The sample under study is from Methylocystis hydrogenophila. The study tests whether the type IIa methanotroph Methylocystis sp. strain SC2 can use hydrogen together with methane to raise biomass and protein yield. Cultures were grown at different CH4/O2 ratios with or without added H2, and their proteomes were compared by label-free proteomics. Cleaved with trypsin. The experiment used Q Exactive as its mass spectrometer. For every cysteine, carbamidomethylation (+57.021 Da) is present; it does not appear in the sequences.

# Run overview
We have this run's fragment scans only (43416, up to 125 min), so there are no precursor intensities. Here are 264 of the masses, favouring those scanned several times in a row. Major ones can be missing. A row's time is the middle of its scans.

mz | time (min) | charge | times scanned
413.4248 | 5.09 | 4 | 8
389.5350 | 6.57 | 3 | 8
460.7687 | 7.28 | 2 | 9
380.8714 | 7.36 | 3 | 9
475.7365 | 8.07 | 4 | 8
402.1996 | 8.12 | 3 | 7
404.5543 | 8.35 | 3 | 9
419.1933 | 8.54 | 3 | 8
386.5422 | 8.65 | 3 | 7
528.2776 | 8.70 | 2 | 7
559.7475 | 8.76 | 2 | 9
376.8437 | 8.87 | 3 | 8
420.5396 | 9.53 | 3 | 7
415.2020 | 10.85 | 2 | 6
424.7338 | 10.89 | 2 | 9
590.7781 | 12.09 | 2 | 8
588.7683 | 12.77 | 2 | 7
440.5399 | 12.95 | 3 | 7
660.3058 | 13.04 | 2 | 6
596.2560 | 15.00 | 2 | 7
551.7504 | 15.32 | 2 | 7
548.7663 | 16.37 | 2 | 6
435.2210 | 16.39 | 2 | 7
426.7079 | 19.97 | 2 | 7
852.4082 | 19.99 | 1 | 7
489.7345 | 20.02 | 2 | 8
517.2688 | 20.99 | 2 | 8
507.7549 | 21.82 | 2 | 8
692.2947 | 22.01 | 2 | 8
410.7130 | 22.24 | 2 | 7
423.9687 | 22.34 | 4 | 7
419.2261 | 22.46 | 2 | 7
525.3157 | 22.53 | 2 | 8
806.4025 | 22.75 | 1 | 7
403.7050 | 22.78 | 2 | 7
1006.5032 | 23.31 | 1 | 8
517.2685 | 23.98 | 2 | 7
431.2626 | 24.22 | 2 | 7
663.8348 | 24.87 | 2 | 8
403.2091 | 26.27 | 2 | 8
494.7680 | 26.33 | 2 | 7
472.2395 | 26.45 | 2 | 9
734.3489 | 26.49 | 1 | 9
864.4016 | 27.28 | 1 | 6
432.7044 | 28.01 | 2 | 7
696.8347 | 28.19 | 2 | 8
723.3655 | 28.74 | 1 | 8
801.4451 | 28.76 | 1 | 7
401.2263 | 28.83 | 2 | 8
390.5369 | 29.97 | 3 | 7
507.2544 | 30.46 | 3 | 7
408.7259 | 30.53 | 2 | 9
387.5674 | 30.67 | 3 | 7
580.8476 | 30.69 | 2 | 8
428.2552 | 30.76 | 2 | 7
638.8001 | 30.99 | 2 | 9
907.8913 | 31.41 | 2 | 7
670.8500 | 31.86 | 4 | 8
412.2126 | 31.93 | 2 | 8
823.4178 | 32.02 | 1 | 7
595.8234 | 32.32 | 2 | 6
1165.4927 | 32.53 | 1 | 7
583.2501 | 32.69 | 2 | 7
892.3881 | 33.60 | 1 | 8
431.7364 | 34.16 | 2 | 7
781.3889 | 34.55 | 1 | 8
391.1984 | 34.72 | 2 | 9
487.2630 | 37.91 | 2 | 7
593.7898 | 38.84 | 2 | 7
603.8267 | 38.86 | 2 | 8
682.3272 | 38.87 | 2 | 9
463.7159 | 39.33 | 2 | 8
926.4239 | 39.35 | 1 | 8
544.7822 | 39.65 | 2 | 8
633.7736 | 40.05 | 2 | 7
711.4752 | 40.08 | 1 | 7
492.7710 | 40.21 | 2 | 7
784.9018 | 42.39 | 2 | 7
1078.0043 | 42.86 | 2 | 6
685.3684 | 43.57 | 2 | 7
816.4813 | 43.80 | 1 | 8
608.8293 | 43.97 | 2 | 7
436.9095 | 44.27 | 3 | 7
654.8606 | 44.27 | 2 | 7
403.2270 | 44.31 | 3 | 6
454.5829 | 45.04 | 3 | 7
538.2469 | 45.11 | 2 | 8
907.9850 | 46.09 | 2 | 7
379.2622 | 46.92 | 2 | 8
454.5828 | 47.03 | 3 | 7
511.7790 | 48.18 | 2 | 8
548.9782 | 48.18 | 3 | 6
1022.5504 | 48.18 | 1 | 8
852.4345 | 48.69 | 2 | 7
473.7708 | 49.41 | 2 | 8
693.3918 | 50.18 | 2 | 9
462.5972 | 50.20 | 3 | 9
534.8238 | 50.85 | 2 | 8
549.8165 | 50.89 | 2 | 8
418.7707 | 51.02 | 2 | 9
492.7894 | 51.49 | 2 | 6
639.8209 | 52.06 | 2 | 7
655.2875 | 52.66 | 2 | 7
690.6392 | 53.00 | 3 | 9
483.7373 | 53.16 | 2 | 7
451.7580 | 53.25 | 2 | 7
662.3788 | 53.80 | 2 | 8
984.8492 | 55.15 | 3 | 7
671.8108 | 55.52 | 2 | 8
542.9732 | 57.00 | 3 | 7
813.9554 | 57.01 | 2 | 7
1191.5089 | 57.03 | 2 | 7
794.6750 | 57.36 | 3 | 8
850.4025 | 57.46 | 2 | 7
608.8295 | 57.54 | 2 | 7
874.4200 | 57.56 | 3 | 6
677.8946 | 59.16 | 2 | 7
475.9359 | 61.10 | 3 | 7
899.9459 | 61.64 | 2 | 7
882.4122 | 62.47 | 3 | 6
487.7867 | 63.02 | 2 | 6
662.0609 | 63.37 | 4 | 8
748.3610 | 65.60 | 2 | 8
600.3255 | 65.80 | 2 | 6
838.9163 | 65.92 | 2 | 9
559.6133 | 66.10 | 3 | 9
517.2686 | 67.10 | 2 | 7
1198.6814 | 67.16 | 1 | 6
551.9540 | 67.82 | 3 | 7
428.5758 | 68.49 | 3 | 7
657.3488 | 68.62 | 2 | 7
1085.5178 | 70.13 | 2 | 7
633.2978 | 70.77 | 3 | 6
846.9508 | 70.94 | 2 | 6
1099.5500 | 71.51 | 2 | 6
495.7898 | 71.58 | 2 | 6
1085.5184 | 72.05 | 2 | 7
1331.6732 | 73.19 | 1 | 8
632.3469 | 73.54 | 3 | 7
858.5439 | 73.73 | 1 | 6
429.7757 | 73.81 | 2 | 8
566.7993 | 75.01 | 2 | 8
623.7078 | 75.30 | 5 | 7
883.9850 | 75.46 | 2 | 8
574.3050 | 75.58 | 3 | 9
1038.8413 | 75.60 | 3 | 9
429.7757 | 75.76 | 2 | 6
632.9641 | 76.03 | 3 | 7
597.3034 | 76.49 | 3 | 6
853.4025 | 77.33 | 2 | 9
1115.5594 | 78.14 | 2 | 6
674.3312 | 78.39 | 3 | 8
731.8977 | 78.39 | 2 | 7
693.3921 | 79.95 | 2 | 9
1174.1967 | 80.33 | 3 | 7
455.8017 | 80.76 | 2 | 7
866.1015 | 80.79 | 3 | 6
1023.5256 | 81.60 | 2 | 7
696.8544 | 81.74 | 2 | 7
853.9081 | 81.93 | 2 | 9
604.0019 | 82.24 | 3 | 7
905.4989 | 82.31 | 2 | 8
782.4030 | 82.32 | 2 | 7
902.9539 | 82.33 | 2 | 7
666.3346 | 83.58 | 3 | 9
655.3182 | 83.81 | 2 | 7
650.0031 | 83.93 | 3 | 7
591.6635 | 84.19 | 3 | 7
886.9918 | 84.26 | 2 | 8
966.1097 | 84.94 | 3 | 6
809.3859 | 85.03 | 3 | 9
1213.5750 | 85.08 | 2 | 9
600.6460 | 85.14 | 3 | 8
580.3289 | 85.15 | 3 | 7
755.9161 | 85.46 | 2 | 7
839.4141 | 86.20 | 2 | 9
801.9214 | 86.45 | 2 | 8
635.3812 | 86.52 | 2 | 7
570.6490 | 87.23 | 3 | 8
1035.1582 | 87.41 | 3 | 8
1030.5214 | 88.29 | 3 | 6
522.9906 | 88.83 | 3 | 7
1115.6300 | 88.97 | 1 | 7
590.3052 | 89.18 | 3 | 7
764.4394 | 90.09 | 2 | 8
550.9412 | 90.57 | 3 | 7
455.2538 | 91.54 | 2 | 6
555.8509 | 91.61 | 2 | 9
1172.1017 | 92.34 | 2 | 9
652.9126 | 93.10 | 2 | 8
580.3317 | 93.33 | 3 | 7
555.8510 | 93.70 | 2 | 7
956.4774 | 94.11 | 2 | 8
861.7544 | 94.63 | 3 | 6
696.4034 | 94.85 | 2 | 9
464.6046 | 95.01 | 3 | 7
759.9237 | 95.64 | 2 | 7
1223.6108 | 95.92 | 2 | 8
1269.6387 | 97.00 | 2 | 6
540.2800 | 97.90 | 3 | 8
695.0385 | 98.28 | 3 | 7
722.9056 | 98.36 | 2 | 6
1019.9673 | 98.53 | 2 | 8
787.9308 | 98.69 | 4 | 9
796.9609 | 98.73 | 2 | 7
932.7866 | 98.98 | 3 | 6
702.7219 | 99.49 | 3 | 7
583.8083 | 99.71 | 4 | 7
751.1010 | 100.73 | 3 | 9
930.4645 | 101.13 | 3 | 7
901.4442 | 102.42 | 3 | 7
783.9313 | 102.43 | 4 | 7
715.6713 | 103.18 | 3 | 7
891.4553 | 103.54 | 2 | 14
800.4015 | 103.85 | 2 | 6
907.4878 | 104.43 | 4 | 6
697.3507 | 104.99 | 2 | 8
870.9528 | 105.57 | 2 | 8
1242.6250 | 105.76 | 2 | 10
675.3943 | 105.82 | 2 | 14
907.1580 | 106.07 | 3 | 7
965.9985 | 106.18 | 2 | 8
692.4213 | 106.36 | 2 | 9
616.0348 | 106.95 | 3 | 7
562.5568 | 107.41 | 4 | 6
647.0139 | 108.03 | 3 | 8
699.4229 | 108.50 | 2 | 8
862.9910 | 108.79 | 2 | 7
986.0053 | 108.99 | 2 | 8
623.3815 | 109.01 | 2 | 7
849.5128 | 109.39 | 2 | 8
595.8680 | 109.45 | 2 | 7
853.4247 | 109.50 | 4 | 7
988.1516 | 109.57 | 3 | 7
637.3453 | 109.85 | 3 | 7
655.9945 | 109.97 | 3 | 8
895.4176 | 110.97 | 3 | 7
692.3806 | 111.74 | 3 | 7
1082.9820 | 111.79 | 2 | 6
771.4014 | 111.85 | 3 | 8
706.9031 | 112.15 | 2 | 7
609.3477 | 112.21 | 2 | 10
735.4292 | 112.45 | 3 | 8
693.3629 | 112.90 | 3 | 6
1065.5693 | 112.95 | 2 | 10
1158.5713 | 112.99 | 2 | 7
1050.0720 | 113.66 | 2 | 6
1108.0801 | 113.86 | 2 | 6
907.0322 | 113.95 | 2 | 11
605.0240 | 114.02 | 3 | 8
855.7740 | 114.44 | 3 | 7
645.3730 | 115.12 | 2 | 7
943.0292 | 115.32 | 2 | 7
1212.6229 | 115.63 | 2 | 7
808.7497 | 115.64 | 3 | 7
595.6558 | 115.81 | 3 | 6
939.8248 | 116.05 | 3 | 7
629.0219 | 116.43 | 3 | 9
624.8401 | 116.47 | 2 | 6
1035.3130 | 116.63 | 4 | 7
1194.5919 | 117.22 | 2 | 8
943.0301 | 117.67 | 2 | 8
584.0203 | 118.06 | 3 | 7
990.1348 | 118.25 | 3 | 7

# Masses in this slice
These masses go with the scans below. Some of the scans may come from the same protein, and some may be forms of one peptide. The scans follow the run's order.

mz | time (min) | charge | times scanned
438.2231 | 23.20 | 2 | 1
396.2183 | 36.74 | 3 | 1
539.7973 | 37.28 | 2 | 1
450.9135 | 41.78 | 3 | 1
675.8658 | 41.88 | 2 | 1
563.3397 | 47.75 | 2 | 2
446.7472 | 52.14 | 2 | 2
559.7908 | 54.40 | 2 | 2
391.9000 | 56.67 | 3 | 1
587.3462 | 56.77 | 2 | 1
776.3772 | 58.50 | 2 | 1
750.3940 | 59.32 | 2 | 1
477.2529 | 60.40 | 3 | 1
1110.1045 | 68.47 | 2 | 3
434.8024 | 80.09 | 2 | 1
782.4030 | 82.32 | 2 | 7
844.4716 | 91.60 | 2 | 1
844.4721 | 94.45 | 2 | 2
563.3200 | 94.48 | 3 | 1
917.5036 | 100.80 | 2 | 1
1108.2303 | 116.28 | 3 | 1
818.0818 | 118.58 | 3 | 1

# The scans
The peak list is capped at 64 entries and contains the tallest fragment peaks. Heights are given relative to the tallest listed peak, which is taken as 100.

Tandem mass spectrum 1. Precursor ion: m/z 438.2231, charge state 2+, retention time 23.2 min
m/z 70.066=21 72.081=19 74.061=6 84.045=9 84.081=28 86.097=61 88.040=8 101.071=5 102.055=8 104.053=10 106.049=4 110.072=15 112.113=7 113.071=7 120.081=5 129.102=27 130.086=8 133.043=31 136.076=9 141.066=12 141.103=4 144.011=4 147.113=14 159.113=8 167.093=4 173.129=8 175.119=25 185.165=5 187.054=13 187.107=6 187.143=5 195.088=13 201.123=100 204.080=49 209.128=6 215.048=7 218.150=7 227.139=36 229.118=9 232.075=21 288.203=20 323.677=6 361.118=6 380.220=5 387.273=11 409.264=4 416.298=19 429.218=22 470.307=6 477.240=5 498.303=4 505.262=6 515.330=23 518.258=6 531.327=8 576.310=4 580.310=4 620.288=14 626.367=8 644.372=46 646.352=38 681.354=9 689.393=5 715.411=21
Rank 1: CAEQVLR, 99%
Source protein: a variant or close relative of Molybdate ABC transporter substrate-binding protein (modA, A0ABX6EJX8, Methylocystis rosea)
Peak assignments:
mz,ion
72.081,immonium V
84.045,immonium E-H2O
86.097,immonium L/I
101.071,immonium Q
102.055,immonium E
133.043,a_1
175.119,y_1
204.080,a_2
232.075,b_2
288.203,y_2
361.118,b_3
387.273,y_3
429.218,precursor-H2O 2+
498.303,y_4-NH3
515.330,y_4
626.367,y_5-H2O
644.372,y_5
715.411,y_6

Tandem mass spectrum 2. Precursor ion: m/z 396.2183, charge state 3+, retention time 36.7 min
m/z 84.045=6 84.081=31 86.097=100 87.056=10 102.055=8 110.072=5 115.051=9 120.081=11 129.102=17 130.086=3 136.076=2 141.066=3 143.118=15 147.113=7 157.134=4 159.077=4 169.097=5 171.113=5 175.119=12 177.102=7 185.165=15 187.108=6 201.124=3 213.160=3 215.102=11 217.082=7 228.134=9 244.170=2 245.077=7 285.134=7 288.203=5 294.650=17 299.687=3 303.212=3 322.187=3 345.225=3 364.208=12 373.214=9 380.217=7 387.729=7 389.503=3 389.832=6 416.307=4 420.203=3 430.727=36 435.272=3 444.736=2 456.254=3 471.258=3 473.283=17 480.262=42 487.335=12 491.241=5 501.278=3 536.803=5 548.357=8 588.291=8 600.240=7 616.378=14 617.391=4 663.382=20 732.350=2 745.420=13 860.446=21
Rank 1: GGLVDEEALRK, 99%
Source protein: D-3-phosphoglycerate dehydrogenase (EHO51_13175, A0A3G8M8E8, Methylocystis rosea)
Peak assignments:
mz,ion
84.045,immonium E-H2O
84.081,immonium K-NH3
86.097,immonium L/I
87.056,a_2
102.055,immonium E
115.051,b_2
129.102,y_1-H2O
130.086,y_1-NH3
143.118,internal-GL-CO
147.113,y_1
171.113,internal-GL
185.165,internal-LV-CO
187.108,internal-VD-CO
213.160,internal-LV
215.102,internal-VD
217.082,internal-DE-CO
228.134,b_3
244.170,y_4 2+
245.077,internal-DE
299.687,y_5-H2O 2+
303.212,y_2
364.208,y_6-H2O 2+
373.214,y_6 2+
430.727,y_7 2+
471.258,y_8-H2O 2+
480.262,y_8 2+
487.335,y_4
536.803,y_9 2+
616.378,y_5
745.420,y_6
860.446,y_7

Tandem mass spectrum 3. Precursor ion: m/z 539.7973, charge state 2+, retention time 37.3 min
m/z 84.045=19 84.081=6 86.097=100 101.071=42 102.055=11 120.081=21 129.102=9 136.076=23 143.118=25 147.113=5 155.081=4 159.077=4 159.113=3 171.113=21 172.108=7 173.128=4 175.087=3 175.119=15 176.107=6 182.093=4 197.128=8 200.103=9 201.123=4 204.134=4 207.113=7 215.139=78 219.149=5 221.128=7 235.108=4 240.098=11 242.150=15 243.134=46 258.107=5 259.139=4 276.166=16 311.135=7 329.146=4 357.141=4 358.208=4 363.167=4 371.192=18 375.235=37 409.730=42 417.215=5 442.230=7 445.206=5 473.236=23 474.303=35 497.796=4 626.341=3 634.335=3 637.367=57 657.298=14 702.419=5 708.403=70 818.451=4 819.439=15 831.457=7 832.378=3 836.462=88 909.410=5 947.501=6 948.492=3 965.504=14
Rank 1: LEQAYVVTR, 99%
Source protein: Molybdate ABC transporter substrate-binding protein (modA, A0ABX6EJX8, Methylocystis rosea)
Peak assignments:
mz,ion
84.045,immonium E-H2O
86.097,immonium L/I
101.071,immonium Q
102.055,immonium E
136.076,immonium Y
172.108,internal-QA-CO
173.128,internal-VT-CO
175.119,y_1
200.103,internal-QA
201.123,internal-VT
207.113,internal-AY-CO
215.139,a_2
235.108,internal-AY
240.098,internal-EQ-H2O
243.134,b_2
258.107,internal-EQ
259.139,y_2-NH3
276.166,y_2
311.135,internal-EQA-H2O
329.146,internal-EQA
358.208,y_3-NH3
363.167,internal-QAY
371.192,b_3
375.235,y_3
409.730,y_7-H2O 2+
442.230,b_4
474.303,y_4
637.367,y_5
708.403,y_6
818.451,y_7-H2O
819.439,y_7-NH3
836.462,y_7
947.501,y_8-H2O
965.504,y_8

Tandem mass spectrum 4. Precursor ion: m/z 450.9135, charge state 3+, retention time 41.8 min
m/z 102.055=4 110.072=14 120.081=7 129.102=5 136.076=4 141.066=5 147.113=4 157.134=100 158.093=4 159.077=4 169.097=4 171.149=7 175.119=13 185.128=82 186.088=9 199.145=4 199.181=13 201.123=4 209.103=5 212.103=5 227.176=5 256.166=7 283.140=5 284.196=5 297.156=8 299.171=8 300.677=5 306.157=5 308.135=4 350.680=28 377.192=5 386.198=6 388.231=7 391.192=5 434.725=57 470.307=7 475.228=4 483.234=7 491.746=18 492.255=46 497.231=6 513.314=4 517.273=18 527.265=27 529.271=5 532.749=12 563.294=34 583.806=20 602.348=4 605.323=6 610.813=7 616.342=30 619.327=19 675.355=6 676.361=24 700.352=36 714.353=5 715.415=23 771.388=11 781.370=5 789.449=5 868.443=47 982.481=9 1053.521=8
Rank 1: IAIANPAHAPYGR, 99%
Source protein: Molybdate ABC transporter substrate-binding protein (modA, A0ABX6EJX8, Methylocystis rosea)
Peak assignments:
mz,ion
110.072,immonium H
136.076,immonium Y
157.134,a_2
158.093,y_1-NH3
169.097,internal-PA
175.119,y_1
185.128,b_2
186.088,internal-AN
209.103,internal-AH
212.103,internal-NP
256.166,internal-AIA
283.140,internal-ANP
299.171,internal-IAN
306.157,internal-PAH
350.680,y_6 2+
377.192,y_3-H2O
386.198,y_7 2+
434.725,y_8 2+
475.228,y_4-NH3
483.234,y_9-NH3 2+
491.746,y_9 2+
492.255,y_4
527.265,y_10 2+
563.294,y_5
583.806,y_11 2+
610.813,y_12-NH3 2+
619.327,y_12 2+
700.352,y_6
771.388,y_7
868.443,y_8
982.481,y_9
1053.521,y_10

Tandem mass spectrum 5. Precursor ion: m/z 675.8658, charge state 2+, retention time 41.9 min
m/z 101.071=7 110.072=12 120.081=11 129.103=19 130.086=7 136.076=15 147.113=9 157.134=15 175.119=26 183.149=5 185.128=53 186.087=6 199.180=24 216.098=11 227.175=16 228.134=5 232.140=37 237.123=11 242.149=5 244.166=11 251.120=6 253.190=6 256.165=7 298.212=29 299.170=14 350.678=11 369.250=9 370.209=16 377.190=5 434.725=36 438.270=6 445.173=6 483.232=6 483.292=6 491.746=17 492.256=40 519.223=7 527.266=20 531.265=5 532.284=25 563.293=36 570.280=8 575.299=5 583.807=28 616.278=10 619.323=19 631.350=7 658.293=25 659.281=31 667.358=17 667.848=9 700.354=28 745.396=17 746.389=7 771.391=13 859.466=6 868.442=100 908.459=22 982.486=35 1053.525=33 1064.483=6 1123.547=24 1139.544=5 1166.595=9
The same neutral mass as scan 4, in a different charge state and at about the same time. Shared peaks include scan 4's y_8, y_8 2+, y_9, y_9 2+, y_10, y_10 2+, y_11 2+ and y_12 2+.
Rank 1: IAIANPAHAPYGR, 99%
Source protein: Molybdate ABC transporter substrate-binding protein (modA, A0ABX6EJX8, Methylocystis rosea)
Peak assignments:
mz,ion
110.072,immonium H
136.076,immonium Y
157.134,a_2
175.119,y_1
185.128,b_2
186.087,internal-AN
232.140,y_2
256.165,internal-AIA
298.212,b_3
299.170,internal-IAN
350.678,y_6 2+
369.250,b_4
370.209,internal-AIAN
377.190,y_3-H2O
434.725,y_8 2+
483.232,y_9-NH3 2+
483.292,b_5
491.746,y_9 2+
492.256,y_4
527.266,y_10 2+
563.293,y_5
575.299,y_11-NH3 2+
583.807,y_11 2+
619.323,y_12 2+
667.358,precursor-NH3 2+
700.354,y_6
771.391,y_7
868.442,y_8
982.486,y_9
1053.525,y_10
1166.595,y_11
Probably co-isolated: ILSQYNVGAQTR [z=2] - b_2 227.175, y_5 532.284, y_6 631.350, y_7 745.396, y_8 908.459, y_10 1123.547

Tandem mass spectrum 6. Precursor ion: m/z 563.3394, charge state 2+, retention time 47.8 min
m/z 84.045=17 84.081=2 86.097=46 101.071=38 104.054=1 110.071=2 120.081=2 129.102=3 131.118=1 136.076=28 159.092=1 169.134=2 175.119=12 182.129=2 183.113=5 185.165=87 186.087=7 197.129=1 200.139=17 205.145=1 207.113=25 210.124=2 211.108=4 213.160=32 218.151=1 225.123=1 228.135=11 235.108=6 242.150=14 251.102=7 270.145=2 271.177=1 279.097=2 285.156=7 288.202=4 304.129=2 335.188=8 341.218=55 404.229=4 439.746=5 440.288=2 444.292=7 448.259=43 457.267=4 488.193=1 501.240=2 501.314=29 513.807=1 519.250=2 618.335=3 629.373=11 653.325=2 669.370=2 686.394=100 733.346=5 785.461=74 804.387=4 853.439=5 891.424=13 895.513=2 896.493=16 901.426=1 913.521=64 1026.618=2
Rank 1: VIQVGQGGVIR, 99%
Source protein: Polymer-forming cytoskeletal protein (F7D13_05265, A0ABX6EFC6, Methylocystis rosea)
Peak assignments:
mz,ion
84.045,immonium Q-NH3
86.097,immonium L/I
101.071,immonium Q
175.119,y_1
185.165,a_2
186.087,internal-GQ
200.139,internal-QV-CO
213.160,b_2
228.135,internal-QV
242.150,internal-IQ
271.177,y_2-NH3
285.156,internal-QVG
288.202,y_2
335.188,y_7-NH3 2+
341.218,b_3
440.288,b_4
444.292,y_4
457.267,y_9 2+
501.314,y_5
513.807,y_10 2+
629.373,y_6
669.370,y_7-NH3
686.394,y_7
785.461,y_8
896.493,y_9-NH3
913.521,y_9

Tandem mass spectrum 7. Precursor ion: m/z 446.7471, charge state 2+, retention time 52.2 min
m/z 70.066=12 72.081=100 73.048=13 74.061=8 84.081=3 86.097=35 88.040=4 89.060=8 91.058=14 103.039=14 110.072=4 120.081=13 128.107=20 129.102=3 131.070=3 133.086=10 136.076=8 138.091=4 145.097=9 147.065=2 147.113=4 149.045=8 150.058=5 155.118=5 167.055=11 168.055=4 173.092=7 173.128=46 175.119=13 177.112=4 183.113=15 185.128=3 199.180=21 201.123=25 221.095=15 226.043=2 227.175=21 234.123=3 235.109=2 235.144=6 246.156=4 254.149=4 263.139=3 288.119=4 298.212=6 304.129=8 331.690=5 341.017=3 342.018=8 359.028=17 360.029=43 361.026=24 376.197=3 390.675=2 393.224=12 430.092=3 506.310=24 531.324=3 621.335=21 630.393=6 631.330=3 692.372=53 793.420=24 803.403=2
Rank 1: VTADIFAR, 99%
Source protein: D-3-phosphoglycerate dehydrogenase (EHO51_13175, A0A3G8M8E8, Methylocystis rosea)
Peak assignments:
mz,ion
72.081,immonium V
74.061,immonium T
86.097,immonium L/I
88.040,immonium D
120.081,immonium F
145.097,internal-TA-CO
173.092,internal-TA
173.128,a_2
175.119,y_1
183.113,b_2-H2O
201.123,b_2
246.156,y_2
254.149,b_3-H2O
288.119,internal-TAD
376.197,y_3-NH3
393.224,y_3
506.310,y_4
621.335,y_5
692.372,y_6
793.420,y_7

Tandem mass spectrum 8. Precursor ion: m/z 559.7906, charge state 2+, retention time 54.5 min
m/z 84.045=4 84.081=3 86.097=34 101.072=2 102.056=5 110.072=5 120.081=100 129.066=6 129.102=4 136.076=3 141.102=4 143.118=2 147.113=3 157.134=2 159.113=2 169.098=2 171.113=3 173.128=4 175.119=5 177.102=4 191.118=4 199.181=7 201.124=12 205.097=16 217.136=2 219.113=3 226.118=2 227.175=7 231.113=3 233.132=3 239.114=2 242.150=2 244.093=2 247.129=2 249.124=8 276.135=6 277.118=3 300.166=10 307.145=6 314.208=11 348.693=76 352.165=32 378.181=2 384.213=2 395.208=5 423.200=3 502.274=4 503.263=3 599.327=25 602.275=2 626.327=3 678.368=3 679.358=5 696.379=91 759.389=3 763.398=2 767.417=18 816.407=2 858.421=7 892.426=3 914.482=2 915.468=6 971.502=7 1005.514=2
Rank 1: FGFAPPGQAAR, 99%
Source protein: Molybdate ABC transporter substrate-binding protein (modA, A0ABX6EJX8, Methylocystis rosea)
Peak assignments:
mz,ion
84.045,immonium Q-NH3
101.072,immonium Q
120.081,immonium F
141.102,internal-AP-CO
169.098,internal-AP
175.119,y_1
177.102,a_2
191.118,internal-FA-CO
205.097,b_2
219.113,internal-FA
276.135,internal-GFA
300.166,y_6 2+
348.693,y_7 2+
352.165,b_3
384.213,y_8 2+
395.208,a_4
423.200,b_4
502.274,y_5
599.327,y_6
679.358,y_7-NH3
696.379,y_7
767.417,y_8
914.482,y_9
971.502,y_10

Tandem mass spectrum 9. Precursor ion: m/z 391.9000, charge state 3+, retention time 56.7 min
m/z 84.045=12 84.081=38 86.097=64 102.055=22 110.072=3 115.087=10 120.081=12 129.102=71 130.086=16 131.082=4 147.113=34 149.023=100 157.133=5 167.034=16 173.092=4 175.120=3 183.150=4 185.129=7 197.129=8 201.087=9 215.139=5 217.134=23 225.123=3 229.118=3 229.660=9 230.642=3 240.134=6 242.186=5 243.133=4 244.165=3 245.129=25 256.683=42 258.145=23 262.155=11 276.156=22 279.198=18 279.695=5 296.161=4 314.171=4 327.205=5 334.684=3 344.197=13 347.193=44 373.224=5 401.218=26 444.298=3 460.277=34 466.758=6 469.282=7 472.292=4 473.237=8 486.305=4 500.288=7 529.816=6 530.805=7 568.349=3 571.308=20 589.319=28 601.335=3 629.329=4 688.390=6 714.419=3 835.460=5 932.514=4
Rank 1: LKPFVELAEK, 99%
Source protein: D-3-phosphoglycerate dehydrogenase (EHO51_13175, A0A3G8M8E8, Methylocystis rosea)
Peak assignments:
mz,ion
84.045,immonium E-H2O
84.081,immonium K-NH3
86.097,immonium L/I
102.055,immonium E
120.081,immonium F
129.102,y_1-H2O
130.086,y_1-NH3
147.113,y_1
230.642,y_4 2+
242.186,b_2
258.145,y_2-H2O
276.156,y_2
296.161,internal-ELA-H2O
314.171,internal-ELA
344.197,internal-PFV
347.193,y_3
373.224,internal-KPF
460.277,y_4
466.758,y_8 2+
469.282,b_4-NH3
472.292,internal-KPFV
473.237,internal-PFVE
486.305,b_4
530.805,y_9 2+
568.349,b_5-NH3
571.308,y_5-H2O
589.319,y_5
688.390,y_6
714.419,b_6
835.460,y_7
932.514,y_8

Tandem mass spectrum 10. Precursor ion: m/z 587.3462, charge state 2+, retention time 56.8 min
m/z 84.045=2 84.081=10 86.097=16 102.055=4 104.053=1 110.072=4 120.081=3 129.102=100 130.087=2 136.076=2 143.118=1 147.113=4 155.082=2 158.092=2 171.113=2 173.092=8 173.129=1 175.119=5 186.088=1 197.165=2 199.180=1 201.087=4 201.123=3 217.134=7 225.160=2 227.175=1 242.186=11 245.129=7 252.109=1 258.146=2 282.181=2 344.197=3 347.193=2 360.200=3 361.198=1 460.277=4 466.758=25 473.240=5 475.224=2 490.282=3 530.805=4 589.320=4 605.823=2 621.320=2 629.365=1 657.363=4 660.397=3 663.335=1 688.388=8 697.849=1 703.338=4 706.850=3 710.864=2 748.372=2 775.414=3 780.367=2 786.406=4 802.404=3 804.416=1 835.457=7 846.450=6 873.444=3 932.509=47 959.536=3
The same neutral mass as scan 9, in a different charge state and at about the same time. The peaks in common include that scan's y_3, y_4, y_5, y_6, y_7, y_8, y_8 2+ and y_9 2+.
Rank 1: LKPFVELAEK, 99%
Source protein: D-3-phosphoglycerate dehydrogenase (EHO51_13175, A0A3G8M8E8, Methylocystis rosea)
Peak assignments:
mz,ion
84.045,immonium E-H2O
84.081,immonium K-NH3
86.097,immonium L/I
102.055,immonium E
120.081,immonium F
129.102,y_1-H2O
130.087,y_1-NH3
147.113,y_1
225.160,b_2-NH3
242.186,b_2
258.146,y_2-H2O
344.197,internal-PFV
347.193,y_3
460.277,y_4
466.758,y_8 2+
473.240,internal-PFVE
530.805,y_9 2+
589.320,y_5
657.363,internal-PFVELA
688.388,y_6
835.457,y_7
932.509,y_8

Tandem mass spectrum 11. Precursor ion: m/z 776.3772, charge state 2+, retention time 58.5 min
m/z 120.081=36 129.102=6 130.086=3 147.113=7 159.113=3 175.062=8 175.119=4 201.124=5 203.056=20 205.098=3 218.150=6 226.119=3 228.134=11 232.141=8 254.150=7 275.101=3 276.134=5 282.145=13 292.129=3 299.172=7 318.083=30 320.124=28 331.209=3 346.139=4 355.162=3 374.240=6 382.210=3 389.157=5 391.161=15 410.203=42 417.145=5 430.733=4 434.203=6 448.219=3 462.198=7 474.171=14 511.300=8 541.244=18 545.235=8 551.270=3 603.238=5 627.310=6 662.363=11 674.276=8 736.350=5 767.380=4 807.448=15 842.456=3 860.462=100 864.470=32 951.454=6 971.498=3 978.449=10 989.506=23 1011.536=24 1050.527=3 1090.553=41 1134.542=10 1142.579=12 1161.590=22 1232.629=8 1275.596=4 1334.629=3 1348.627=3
Rank 1: DGFAATEPTPYAVGR, 99%
Source protein: Molybdate ABC transporter substrate-binding protein (modA, A0ABX6EJX8, Methylocystis rosea)
Peak assignments:
mz,ion
120.081,immonium F
175.119,y_1
205.098,internal-GF
228.134,internal-AVG
232.141,y_2
276.134,internal-GFA
292.129,a_3
320.124,b_3
331.209,y_3
382.210,y_7 2+
391.161,b_4
430.733,y_8 2+
434.203,a_5
462.198,b_5
545.235,b_6-H2O
662.363,y_6
674.276,b_7-H2O
842.456,y_8-H2O
860.462,y_8
971.498,y_9-H2O
989.506,y_9
1090.553,y_10
1161.590,y_11
1232.629,y_12

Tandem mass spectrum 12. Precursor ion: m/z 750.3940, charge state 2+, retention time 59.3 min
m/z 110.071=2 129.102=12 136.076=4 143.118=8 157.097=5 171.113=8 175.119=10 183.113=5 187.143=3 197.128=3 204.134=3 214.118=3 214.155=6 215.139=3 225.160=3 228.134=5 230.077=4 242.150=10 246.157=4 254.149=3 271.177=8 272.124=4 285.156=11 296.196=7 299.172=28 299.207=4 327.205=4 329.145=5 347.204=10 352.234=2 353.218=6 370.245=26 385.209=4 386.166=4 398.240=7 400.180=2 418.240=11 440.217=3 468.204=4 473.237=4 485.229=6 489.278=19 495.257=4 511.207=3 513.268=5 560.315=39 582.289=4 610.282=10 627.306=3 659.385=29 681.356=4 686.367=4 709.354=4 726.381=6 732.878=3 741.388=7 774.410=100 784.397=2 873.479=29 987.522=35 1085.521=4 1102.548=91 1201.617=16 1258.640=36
Rank 1: AGIGVDNVDVAAATAR, 99%
Source protein: D-3-phosphoglycerate dehydrogenase (EHO51_13175, A0A3G8M8E8, Methylocystis rosea)
Peak assignments:
mz,ion
129.102,internal-GV-CO
143.118,internal-GI-CO
157.097,internal-GV
171.113,internal-GI
175.119,y_1
214.118,internal-NV
214.155,a_3
228.134,internal-GIG
230.077,internal-DN
242.150,b_3
246.157,y_2
271.177,a_4
272.124,internal-GVD
299.172,b_4
327.205,internal-GIGV
329.145,internal-VDN
347.204,y_3
370.245,a_5
385.209,internal-IGVD
386.166,internal-GVDN
398.240,b_5
418.240,y_4
489.278,y_5
495.257,b_6-H2O
513.268,b_6
560.315,y_6
610.282,b_7-NH3
627.306,b_7
659.385,y_7
686.367,y_14 2+
709.354,b_8-NH3
726.381,b_8
741.388,precursor-H2O 2+
774.410,y_8
873.479,y_9
987.522,y_10
1085.521,y_11-NH3
1102.548,y_11
1201.617,y_12
1258.640,y_13

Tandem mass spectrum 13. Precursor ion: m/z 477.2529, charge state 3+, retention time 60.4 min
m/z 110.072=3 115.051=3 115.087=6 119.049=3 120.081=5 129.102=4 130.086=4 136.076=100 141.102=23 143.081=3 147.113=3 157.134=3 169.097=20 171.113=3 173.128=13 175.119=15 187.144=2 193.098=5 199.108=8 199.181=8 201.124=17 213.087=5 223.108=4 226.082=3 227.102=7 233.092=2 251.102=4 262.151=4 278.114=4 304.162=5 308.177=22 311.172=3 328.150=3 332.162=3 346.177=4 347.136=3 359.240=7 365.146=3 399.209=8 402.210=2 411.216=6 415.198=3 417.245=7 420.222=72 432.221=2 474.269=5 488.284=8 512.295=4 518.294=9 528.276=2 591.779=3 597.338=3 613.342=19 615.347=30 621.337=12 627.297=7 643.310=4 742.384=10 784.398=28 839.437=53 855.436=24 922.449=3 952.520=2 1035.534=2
Rank 1: GGYSLIPETLHSR, 99%
Source protein: Molybdate ABC transporter substrate-binding protein (modA, A0ABX6EJX8, Methylocystis rosea)
Peak assignments:
mz,ion
110.072,immonium H
115.051,b_2
136.076,immonium Y
173.128,internal-SL-CO
175.119,y_1
199.108,internal-PE-CO
201.124,internal-SL
223.108,internal-YS-CO
227.102,internal-PE
233.092,internal-YS-H2O
251.102,internal-YS
262.151,y_2
278.114,b_3
328.150,internal-PET
347.136,b_4-H2O
365.146,b_4
399.209,y_3
411.216,y_7-H2O 2+
420.222,y_7 2+
512.295,y_4
613.342,y_5
742.384,y_6
839.437,y_7
952.520,y_8

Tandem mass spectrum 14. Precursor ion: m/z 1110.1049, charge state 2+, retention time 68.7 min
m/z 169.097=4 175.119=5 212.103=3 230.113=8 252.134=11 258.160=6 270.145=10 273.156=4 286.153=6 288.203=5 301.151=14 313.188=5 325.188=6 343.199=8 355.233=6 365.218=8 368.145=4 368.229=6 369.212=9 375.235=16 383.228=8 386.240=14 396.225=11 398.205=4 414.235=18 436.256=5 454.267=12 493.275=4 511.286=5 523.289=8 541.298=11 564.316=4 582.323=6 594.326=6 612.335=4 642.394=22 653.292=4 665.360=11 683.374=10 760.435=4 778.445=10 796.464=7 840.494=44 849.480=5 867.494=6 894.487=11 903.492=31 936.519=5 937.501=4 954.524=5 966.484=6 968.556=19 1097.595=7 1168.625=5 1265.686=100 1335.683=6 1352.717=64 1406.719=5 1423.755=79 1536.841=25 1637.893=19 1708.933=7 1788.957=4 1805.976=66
Rank 1: no confident match

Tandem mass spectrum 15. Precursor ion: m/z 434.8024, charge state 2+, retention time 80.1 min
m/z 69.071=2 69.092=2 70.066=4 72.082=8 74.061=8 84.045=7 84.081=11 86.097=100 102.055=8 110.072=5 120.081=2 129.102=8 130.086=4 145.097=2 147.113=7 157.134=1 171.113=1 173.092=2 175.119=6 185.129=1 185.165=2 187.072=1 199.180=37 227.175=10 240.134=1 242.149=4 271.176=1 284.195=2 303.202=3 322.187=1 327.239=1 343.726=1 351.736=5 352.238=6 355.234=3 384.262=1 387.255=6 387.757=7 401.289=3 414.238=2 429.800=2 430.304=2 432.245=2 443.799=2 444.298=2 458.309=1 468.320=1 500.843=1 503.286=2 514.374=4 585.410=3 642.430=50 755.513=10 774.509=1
Rank 1: ILGAILLR, 99%
Source protein: HD family hydrolase (F7D13_05790, A0ABX6EG59, Methylocystis rosea)
Peak assignments:
mz,ion
86.097,immonium L/I
157.134,internal-AI-CO
171.113,internal-LG
175.119,y_1
185.129,internal-AI
199.180,a_2
227.175,b_2
242.149,internal-LGA
271.176,y_2-NH3
284.195,b_3
327.239,a_4
355.234,b_4
384.262,y_3-NH3
401.289,y_3
468.320,b_5
514.374,y_4
585.410,y_5
642.430,y_6
755.513,y_7

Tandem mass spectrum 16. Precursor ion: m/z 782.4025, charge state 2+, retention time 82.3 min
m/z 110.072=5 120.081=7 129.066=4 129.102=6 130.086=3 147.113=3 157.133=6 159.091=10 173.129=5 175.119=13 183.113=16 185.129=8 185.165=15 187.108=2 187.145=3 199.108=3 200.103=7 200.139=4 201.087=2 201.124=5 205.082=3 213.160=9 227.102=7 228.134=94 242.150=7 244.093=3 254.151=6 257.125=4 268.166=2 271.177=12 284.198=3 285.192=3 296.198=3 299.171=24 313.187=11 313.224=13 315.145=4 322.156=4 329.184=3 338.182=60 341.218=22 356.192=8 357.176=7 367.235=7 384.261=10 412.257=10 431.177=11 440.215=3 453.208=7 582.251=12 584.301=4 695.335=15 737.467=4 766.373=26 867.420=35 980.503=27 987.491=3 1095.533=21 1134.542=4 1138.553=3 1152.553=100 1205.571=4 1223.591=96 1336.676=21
Rank 1: GAVIAGELTAIDDYR, 99%
Source protein: Polymer-forming cytoskeletal protein (F7D13_05265, A0ABX6EFC6, Methylocystis rosea)
Peak assignments:
mz,ion
129.066,b_2
157.133,internal-IA-CO
175.119,y_1
185.129,internal-IA
185.165,internal-VI-CO
200.139,a_3
213.160,internal-VI
228.134,b_3
242.150,internal-IAG
284.198,internal-AVI
313.224,a_4
338.182,y_2
341.218,b_4
384.261,a_5
412.257,b_5
453.208,y_3
1095.533,y_9
1134.542,y_10-H2O
1152.553,y_10
1205.571,y_11-H2O
1223.591,y_11
1336.676,y_12

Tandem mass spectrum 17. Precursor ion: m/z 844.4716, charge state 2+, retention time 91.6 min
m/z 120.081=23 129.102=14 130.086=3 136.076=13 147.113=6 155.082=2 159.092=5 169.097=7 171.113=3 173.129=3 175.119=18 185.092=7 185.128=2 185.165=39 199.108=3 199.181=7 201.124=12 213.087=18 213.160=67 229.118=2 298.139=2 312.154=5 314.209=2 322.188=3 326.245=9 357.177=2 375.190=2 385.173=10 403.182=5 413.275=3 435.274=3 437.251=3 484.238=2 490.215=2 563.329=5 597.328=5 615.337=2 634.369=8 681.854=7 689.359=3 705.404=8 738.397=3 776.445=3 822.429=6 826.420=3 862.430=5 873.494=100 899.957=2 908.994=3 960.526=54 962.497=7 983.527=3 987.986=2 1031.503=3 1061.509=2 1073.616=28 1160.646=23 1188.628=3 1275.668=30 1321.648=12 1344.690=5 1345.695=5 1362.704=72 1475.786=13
Rank 1: VLISDSLSPAAAQIFR, 99%
Source protein: D-3-phosphoglycerate dehydrogenase (EHO51_13175, A0A3G8M8E8, Methylocystis rosea)
Peak assignments:
mz,ion
120.081,immonium F
169.097,internal-PA
173.129,internal-IS-CO
175.119,y_1
185.092,internal-SP
185.165,a_2
201.124,internal-IS
213.160,b_2
314.209,internal-LIS
322.188,y_2
326.245,b_3
403.182,internal-ISDS
413.275,b_4
435.274,y_3
437.251,y_8 2+
563.329,y_4
597.328,b_6-H2O
615.337,b_6
634.369,y_5
681.854,y_13 2+
705.404,y_6
738.397,y_14 2+
776.445,y_7
873.494,y_8
960.526,y_9
1073.616,y_10
1160.646,y_11
1275.668,y_12
1344.690,y_13-H2O
1345.695,y_13-H2O iso1
1362.704,y_13
1475.786,y_14

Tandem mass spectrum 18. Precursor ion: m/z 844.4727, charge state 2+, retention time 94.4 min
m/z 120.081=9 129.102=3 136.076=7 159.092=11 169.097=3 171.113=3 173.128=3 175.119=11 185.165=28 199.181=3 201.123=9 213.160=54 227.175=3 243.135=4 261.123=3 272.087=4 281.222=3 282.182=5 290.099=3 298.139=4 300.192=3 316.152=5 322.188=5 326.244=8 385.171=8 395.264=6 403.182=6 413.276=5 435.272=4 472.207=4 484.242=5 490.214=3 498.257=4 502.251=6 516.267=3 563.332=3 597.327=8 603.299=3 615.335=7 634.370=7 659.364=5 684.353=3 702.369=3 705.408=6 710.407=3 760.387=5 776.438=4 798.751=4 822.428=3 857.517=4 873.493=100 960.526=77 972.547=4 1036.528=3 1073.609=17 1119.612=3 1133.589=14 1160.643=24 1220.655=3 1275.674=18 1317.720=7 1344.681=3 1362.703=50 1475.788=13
The same precursor as scan 17, but 3 min later. Recurring here: scan 17's y_7, y_8, y_9, y_10, y_11, y_12, y_13 and y_14.
Rank 1: VLISDSLSPAAAQIFR, 99%
Source protein: D-3-phosphoglycerate dehydrogenase (EHO51_13175, A0A3G8M8E8, Methylocystis rosea)
Peak assignments:
mz,ion
120.081,immonium F
169.097,internal-PA
173.128,internal-IS-CO
175.119,y_1
185.165,a_2
199.181,internal-LI-CO
201.123,internal-IS
213.160,b_2
227.175,internal-LI
272.087,internal-SDS-H2O
290.099,internal-SDS
298.139,internal-ISD-H2O
316.152,internal-ISD
322.188,y_2
326.244,b_3
395.264,b_4-H2O
403.182,internal-ISDS
413.276,b_4
435.272,y_3
563.332,y_4
597.327,b_6-H2O
615.335,b_6
634.370,y_5
705.408,y_6
710.407,b_7-H2O
776.438,y_7
873.493,y_8
960.526,y_9
1073.609,y_10
1160.643,y_11
1275.674,y_12
1344.681,y_13-H2O
1362.703,y_13
1475.788,y_14

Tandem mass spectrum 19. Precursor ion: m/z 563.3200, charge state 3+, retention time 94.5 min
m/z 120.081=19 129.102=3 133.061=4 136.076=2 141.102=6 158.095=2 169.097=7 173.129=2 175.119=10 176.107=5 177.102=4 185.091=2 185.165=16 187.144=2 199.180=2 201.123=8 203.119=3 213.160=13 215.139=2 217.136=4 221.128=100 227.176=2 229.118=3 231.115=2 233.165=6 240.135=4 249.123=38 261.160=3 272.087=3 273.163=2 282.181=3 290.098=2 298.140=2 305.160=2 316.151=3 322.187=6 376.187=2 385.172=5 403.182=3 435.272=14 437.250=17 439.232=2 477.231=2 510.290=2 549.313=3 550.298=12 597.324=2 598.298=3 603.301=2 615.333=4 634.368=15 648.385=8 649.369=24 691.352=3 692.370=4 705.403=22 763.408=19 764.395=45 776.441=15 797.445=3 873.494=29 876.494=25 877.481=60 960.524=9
Same neutral mass as scan 18, at another charge and at about the same time. Recurring here: that scan's y_1, y_2, y_3, y_5, y_6, y_7, y_8 and y_9.
Rank 1: VLISDSLSPAAAQIFR, 90%
Source protein: D-3-phosphoglycerate dehydrogenase (EHO51_13175, A0A3G8M8E8, Methylocystis rosea)
Peak assignments:
mz,ion
120.081,immonium F
158.095,y_1-NH3
175.119,y_1
185.165,a_2
213.160,b_2
240.135,internal-PAA
272.087,internal-SDS-H2O
290.098,internal-SDS
298.140,internal-ISD-H2O
305.160,y_2-NH3
316.151,internal-ISD
322.187,y_2
403.182,internal-ISDS
435.272,y_3
437.250,y_8 2+
439.232,internal-PAAAQ
510.290,b_5-H2O
597.324,b_6-H2O
615.333,b_6
634.368,y_5
705.403,y_6
776.441,y_7
797.445,b_8-H2O
873.494,y_8
960.524,y_9

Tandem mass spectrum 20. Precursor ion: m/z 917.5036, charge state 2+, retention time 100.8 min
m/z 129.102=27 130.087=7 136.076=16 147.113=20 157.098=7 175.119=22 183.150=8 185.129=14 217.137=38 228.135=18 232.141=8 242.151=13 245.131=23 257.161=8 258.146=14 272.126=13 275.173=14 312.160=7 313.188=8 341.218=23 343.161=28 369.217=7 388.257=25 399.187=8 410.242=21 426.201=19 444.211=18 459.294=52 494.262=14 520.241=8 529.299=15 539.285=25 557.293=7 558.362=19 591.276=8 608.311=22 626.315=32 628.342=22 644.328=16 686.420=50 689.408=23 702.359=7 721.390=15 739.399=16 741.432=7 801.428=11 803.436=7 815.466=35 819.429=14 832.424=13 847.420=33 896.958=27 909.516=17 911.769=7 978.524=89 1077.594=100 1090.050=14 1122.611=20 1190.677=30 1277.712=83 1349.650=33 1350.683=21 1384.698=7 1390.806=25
Rank 1: AGVDTLSIVYEGAVALQK, 99%
Source protein: D-3-phosphoglycerate dehydrogenase (EHO51_13175, A0A3G8M8E8, Methylocystis rosea)
Peak assignments:
mz,ion
129.102,y_1-H2O
130.087,y_1-NH3
136.076,immonium Y
147.113,y_1
157.098,internal-GV
185.129,internal-AL
228.135,b_3
242.151,internal-LQ
257.161,y_2-H2O
258.146,y_2-NH3
272.126,internal-GVD
275.173,y_2
313.188,internal-ALQ
343.161,b_4
388.257,y_3
426.201,b_5-H2O
444.211,b_5
459.294,y_4
529.299,a_6
539.285,b_6-H2O
557.293,b_6
558.362,y_5
626.315,b_7-H2O
644.328,b_7
686.420,y_7
739.399,b_8-H2O
815.466,y_8
978.524,y_9
1077.594,y_10
1190.677,y_11
1277.712,y_12
1390.806,y_13

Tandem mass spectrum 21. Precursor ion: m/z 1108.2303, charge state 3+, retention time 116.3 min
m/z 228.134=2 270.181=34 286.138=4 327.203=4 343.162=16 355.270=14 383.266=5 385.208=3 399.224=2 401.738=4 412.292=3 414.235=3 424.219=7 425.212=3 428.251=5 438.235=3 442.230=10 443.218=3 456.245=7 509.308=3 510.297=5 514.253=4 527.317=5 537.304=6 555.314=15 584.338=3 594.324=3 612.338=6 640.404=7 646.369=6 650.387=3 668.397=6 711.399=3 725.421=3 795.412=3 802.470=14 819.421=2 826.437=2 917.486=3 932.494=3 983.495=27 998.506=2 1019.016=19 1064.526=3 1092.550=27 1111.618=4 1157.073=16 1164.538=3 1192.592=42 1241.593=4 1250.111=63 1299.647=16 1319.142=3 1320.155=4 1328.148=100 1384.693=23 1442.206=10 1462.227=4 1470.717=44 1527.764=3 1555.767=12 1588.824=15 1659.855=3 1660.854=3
Rank 1: IVGIGDIGVDAEFAPSMIYLTNEDRPGFIGR, 99%
Source protein: D-3-phosphoglycerate dehydrogenase (EHO51_13175, A0A3G8M8E8, Methylocystis rosea)
Peak assignments:
mz,ion
228.134,internal-GIG
270.181,b_3
286.138,internal-IGD
327.203,internal-VGIG
343.162,internal-GIGD
355.270,a_4
383.266,b_4
385.208,internal-DIGV
399.224,internal-IGDI
401.738,y_7 2+
527.317,a_6
537.304,b_6-H2O
555.314,b_6
640.404,a_7
646.369,y_6
650.387,b_7-H2O
668.397,b_7
725.421,b_8
802.470,y_7
983.495,y_17 2+
1019.016,y_18 2+
1092.550,y_19 2+
1157.073,y_20 2+
1192.592,y_21 2+
1241.593,y_22-NH3 2+
1250.111,y_22 2+
1299.647,y_23 2+
1319.142,y_24-H2O 2+
1328.148,y_24 2+
1384.693,y_25 2+
1442.206,y_26 2+
1470.717,y_27 2+
1555.767,y_29 2+

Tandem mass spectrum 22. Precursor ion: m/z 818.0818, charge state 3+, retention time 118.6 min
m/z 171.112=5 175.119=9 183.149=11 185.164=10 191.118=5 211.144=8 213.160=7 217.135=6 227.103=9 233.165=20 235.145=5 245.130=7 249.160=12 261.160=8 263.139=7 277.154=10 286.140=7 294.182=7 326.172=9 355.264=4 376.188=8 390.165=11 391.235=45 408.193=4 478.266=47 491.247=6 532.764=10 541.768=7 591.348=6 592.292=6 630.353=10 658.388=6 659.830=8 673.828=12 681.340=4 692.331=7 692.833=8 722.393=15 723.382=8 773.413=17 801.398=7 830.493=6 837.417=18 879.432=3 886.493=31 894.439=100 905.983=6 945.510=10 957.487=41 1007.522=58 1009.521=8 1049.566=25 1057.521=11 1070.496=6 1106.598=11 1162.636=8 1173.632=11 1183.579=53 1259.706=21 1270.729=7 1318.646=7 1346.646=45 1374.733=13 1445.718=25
Rank 1: LFM[Oxidation]LLHDAPEYVIGDMISPFK, 65%; LYMLLHDAPEYVIGDMISPFK, 20%
More than one sequence is compatible with the scan.
Peak assignments, taking the likeliest candidate:
mz,ion
171.112,internal-IG
185.164,internal-VI-CO
213.160,internal-VI
217.135,internal-MI-CO
227.103,internal-PE
233.165,a_2
235.145,internal-YV-CO
245.130,internal-MI
261.160,b_2
263.139,internal-YV
277.154,y_2-NH3
286.140,internal-IGD
294.182,y_2
390.165,internal-PEY
391.235,y_3
408.193,b_3
478.266,y_4
591.348,y_5
592.292,b_10 2+
673.828,b_11 2+
722.393,y_6
837.417,y_7
894.439,y_8
957.487,b_8
1007.522,y_9
1106.598,y_10
1183.579,b_10
1318.646,a_11
1346.646,b_11
1445.718,b_12

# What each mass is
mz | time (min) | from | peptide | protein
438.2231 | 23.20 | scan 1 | CAEQVLR | a variant or close relative of modA
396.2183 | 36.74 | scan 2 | GGLVDEEALRK | D-3-phosphoglycerate dehydrogenase (A0A3G8M8E8)
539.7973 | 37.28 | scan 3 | LEQAYVVTR | modA
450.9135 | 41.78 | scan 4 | IAIANPAHAPYGR | modA
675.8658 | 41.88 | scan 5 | IAIANPAHAPYGR | modA
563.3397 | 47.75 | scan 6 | VIQVGQGGVIR | Polymer-forming cytoskeletal protein (A0ABX6EFC6)
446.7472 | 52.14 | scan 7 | VTADIFAR | D-3-phosphoglycerate dehydrogenase (A0A3G8M8E8)
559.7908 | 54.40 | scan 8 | FGFAPPGQAAR | modA
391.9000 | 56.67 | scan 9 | LKPFVELAEK | D-3-phosphoglycerate dehydrogenase (A0A3G8M8E8)
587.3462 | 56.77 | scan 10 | LKPFVELAEK | D-3-phosphoglycerate dehydrogenase (A0A3G8M8E8)
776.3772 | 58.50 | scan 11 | DGFAATEPTPYAVGR | modA
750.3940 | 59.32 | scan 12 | AGIGVDNVDVAAATAR | D-3-phosphoglycerate dehydrogenase (A0A3G8M8E8)
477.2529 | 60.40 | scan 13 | GGYSLIPETLHSR | modA
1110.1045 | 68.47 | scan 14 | unknown | -
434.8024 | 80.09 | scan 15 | ILGAILLR | HD family hydrolase (A0ABX6EG59)
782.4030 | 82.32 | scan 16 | GAVIAGELTAIDDYR | Polymer-forming cytoskeletal protein (A0ABX6EFC6)
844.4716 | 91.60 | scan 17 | VLISDSLSPAAAQIFR | D-3-phosphoglycerate dehydrogenase (A0A3G8M8E8)
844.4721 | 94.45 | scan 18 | VLISDSLSPAAAQIFR | D-3-phosphoglycerate dehydrogenase (A0A3G8M8E8)
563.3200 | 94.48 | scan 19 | VLISDSLSPAAAQIFR | D-3-phosphoglycerate dehydrogenase (A0A3G8M8E8)
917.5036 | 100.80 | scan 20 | AGVDTLSIVYEGAVALQK | D-3-phosphoglycerate dehydrogenase (A0A3G8M8E8)
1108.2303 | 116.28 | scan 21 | IVGIGDIGVDAEFAPSMIYLTNEDRPGFIGR | D-3-phosphoglycerate dehydrogenase (A0A3G8M8E8)
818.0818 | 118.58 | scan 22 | LFM[Oxidation]LLHDAPEYVIGDMISPFK (uncertain) | -

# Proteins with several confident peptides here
- Scans 1, 3, 4, 5, 8, 11 and 13: 6 peptides of Molybdate ABC transporter substrate-binding protein (modA, A0ABX6EJX8, Methylocystis rosea) or of its close relatives.
- Scans 2, 7, 9, 10, 12, 17, 18, 19, 20 and 21: 7 peptides of D-3-phosphoglycerate dehydrogenase (EHO51_13175, A0A3G8M8E8, Methylocystis rosea). These scans cover residues 5-20, 57-64, 74-89, 235-245, 327-336, 347-364 and 440-470 of its 528 residues.
- Scans 6 and 16: 2 peptides of Polymer-forming cytoskeletal protein (F7D13_05265, A0ABX6EFC6, Methylocystis rosea). These scans cover residues 48-58 and 104-118 of its 187 residues.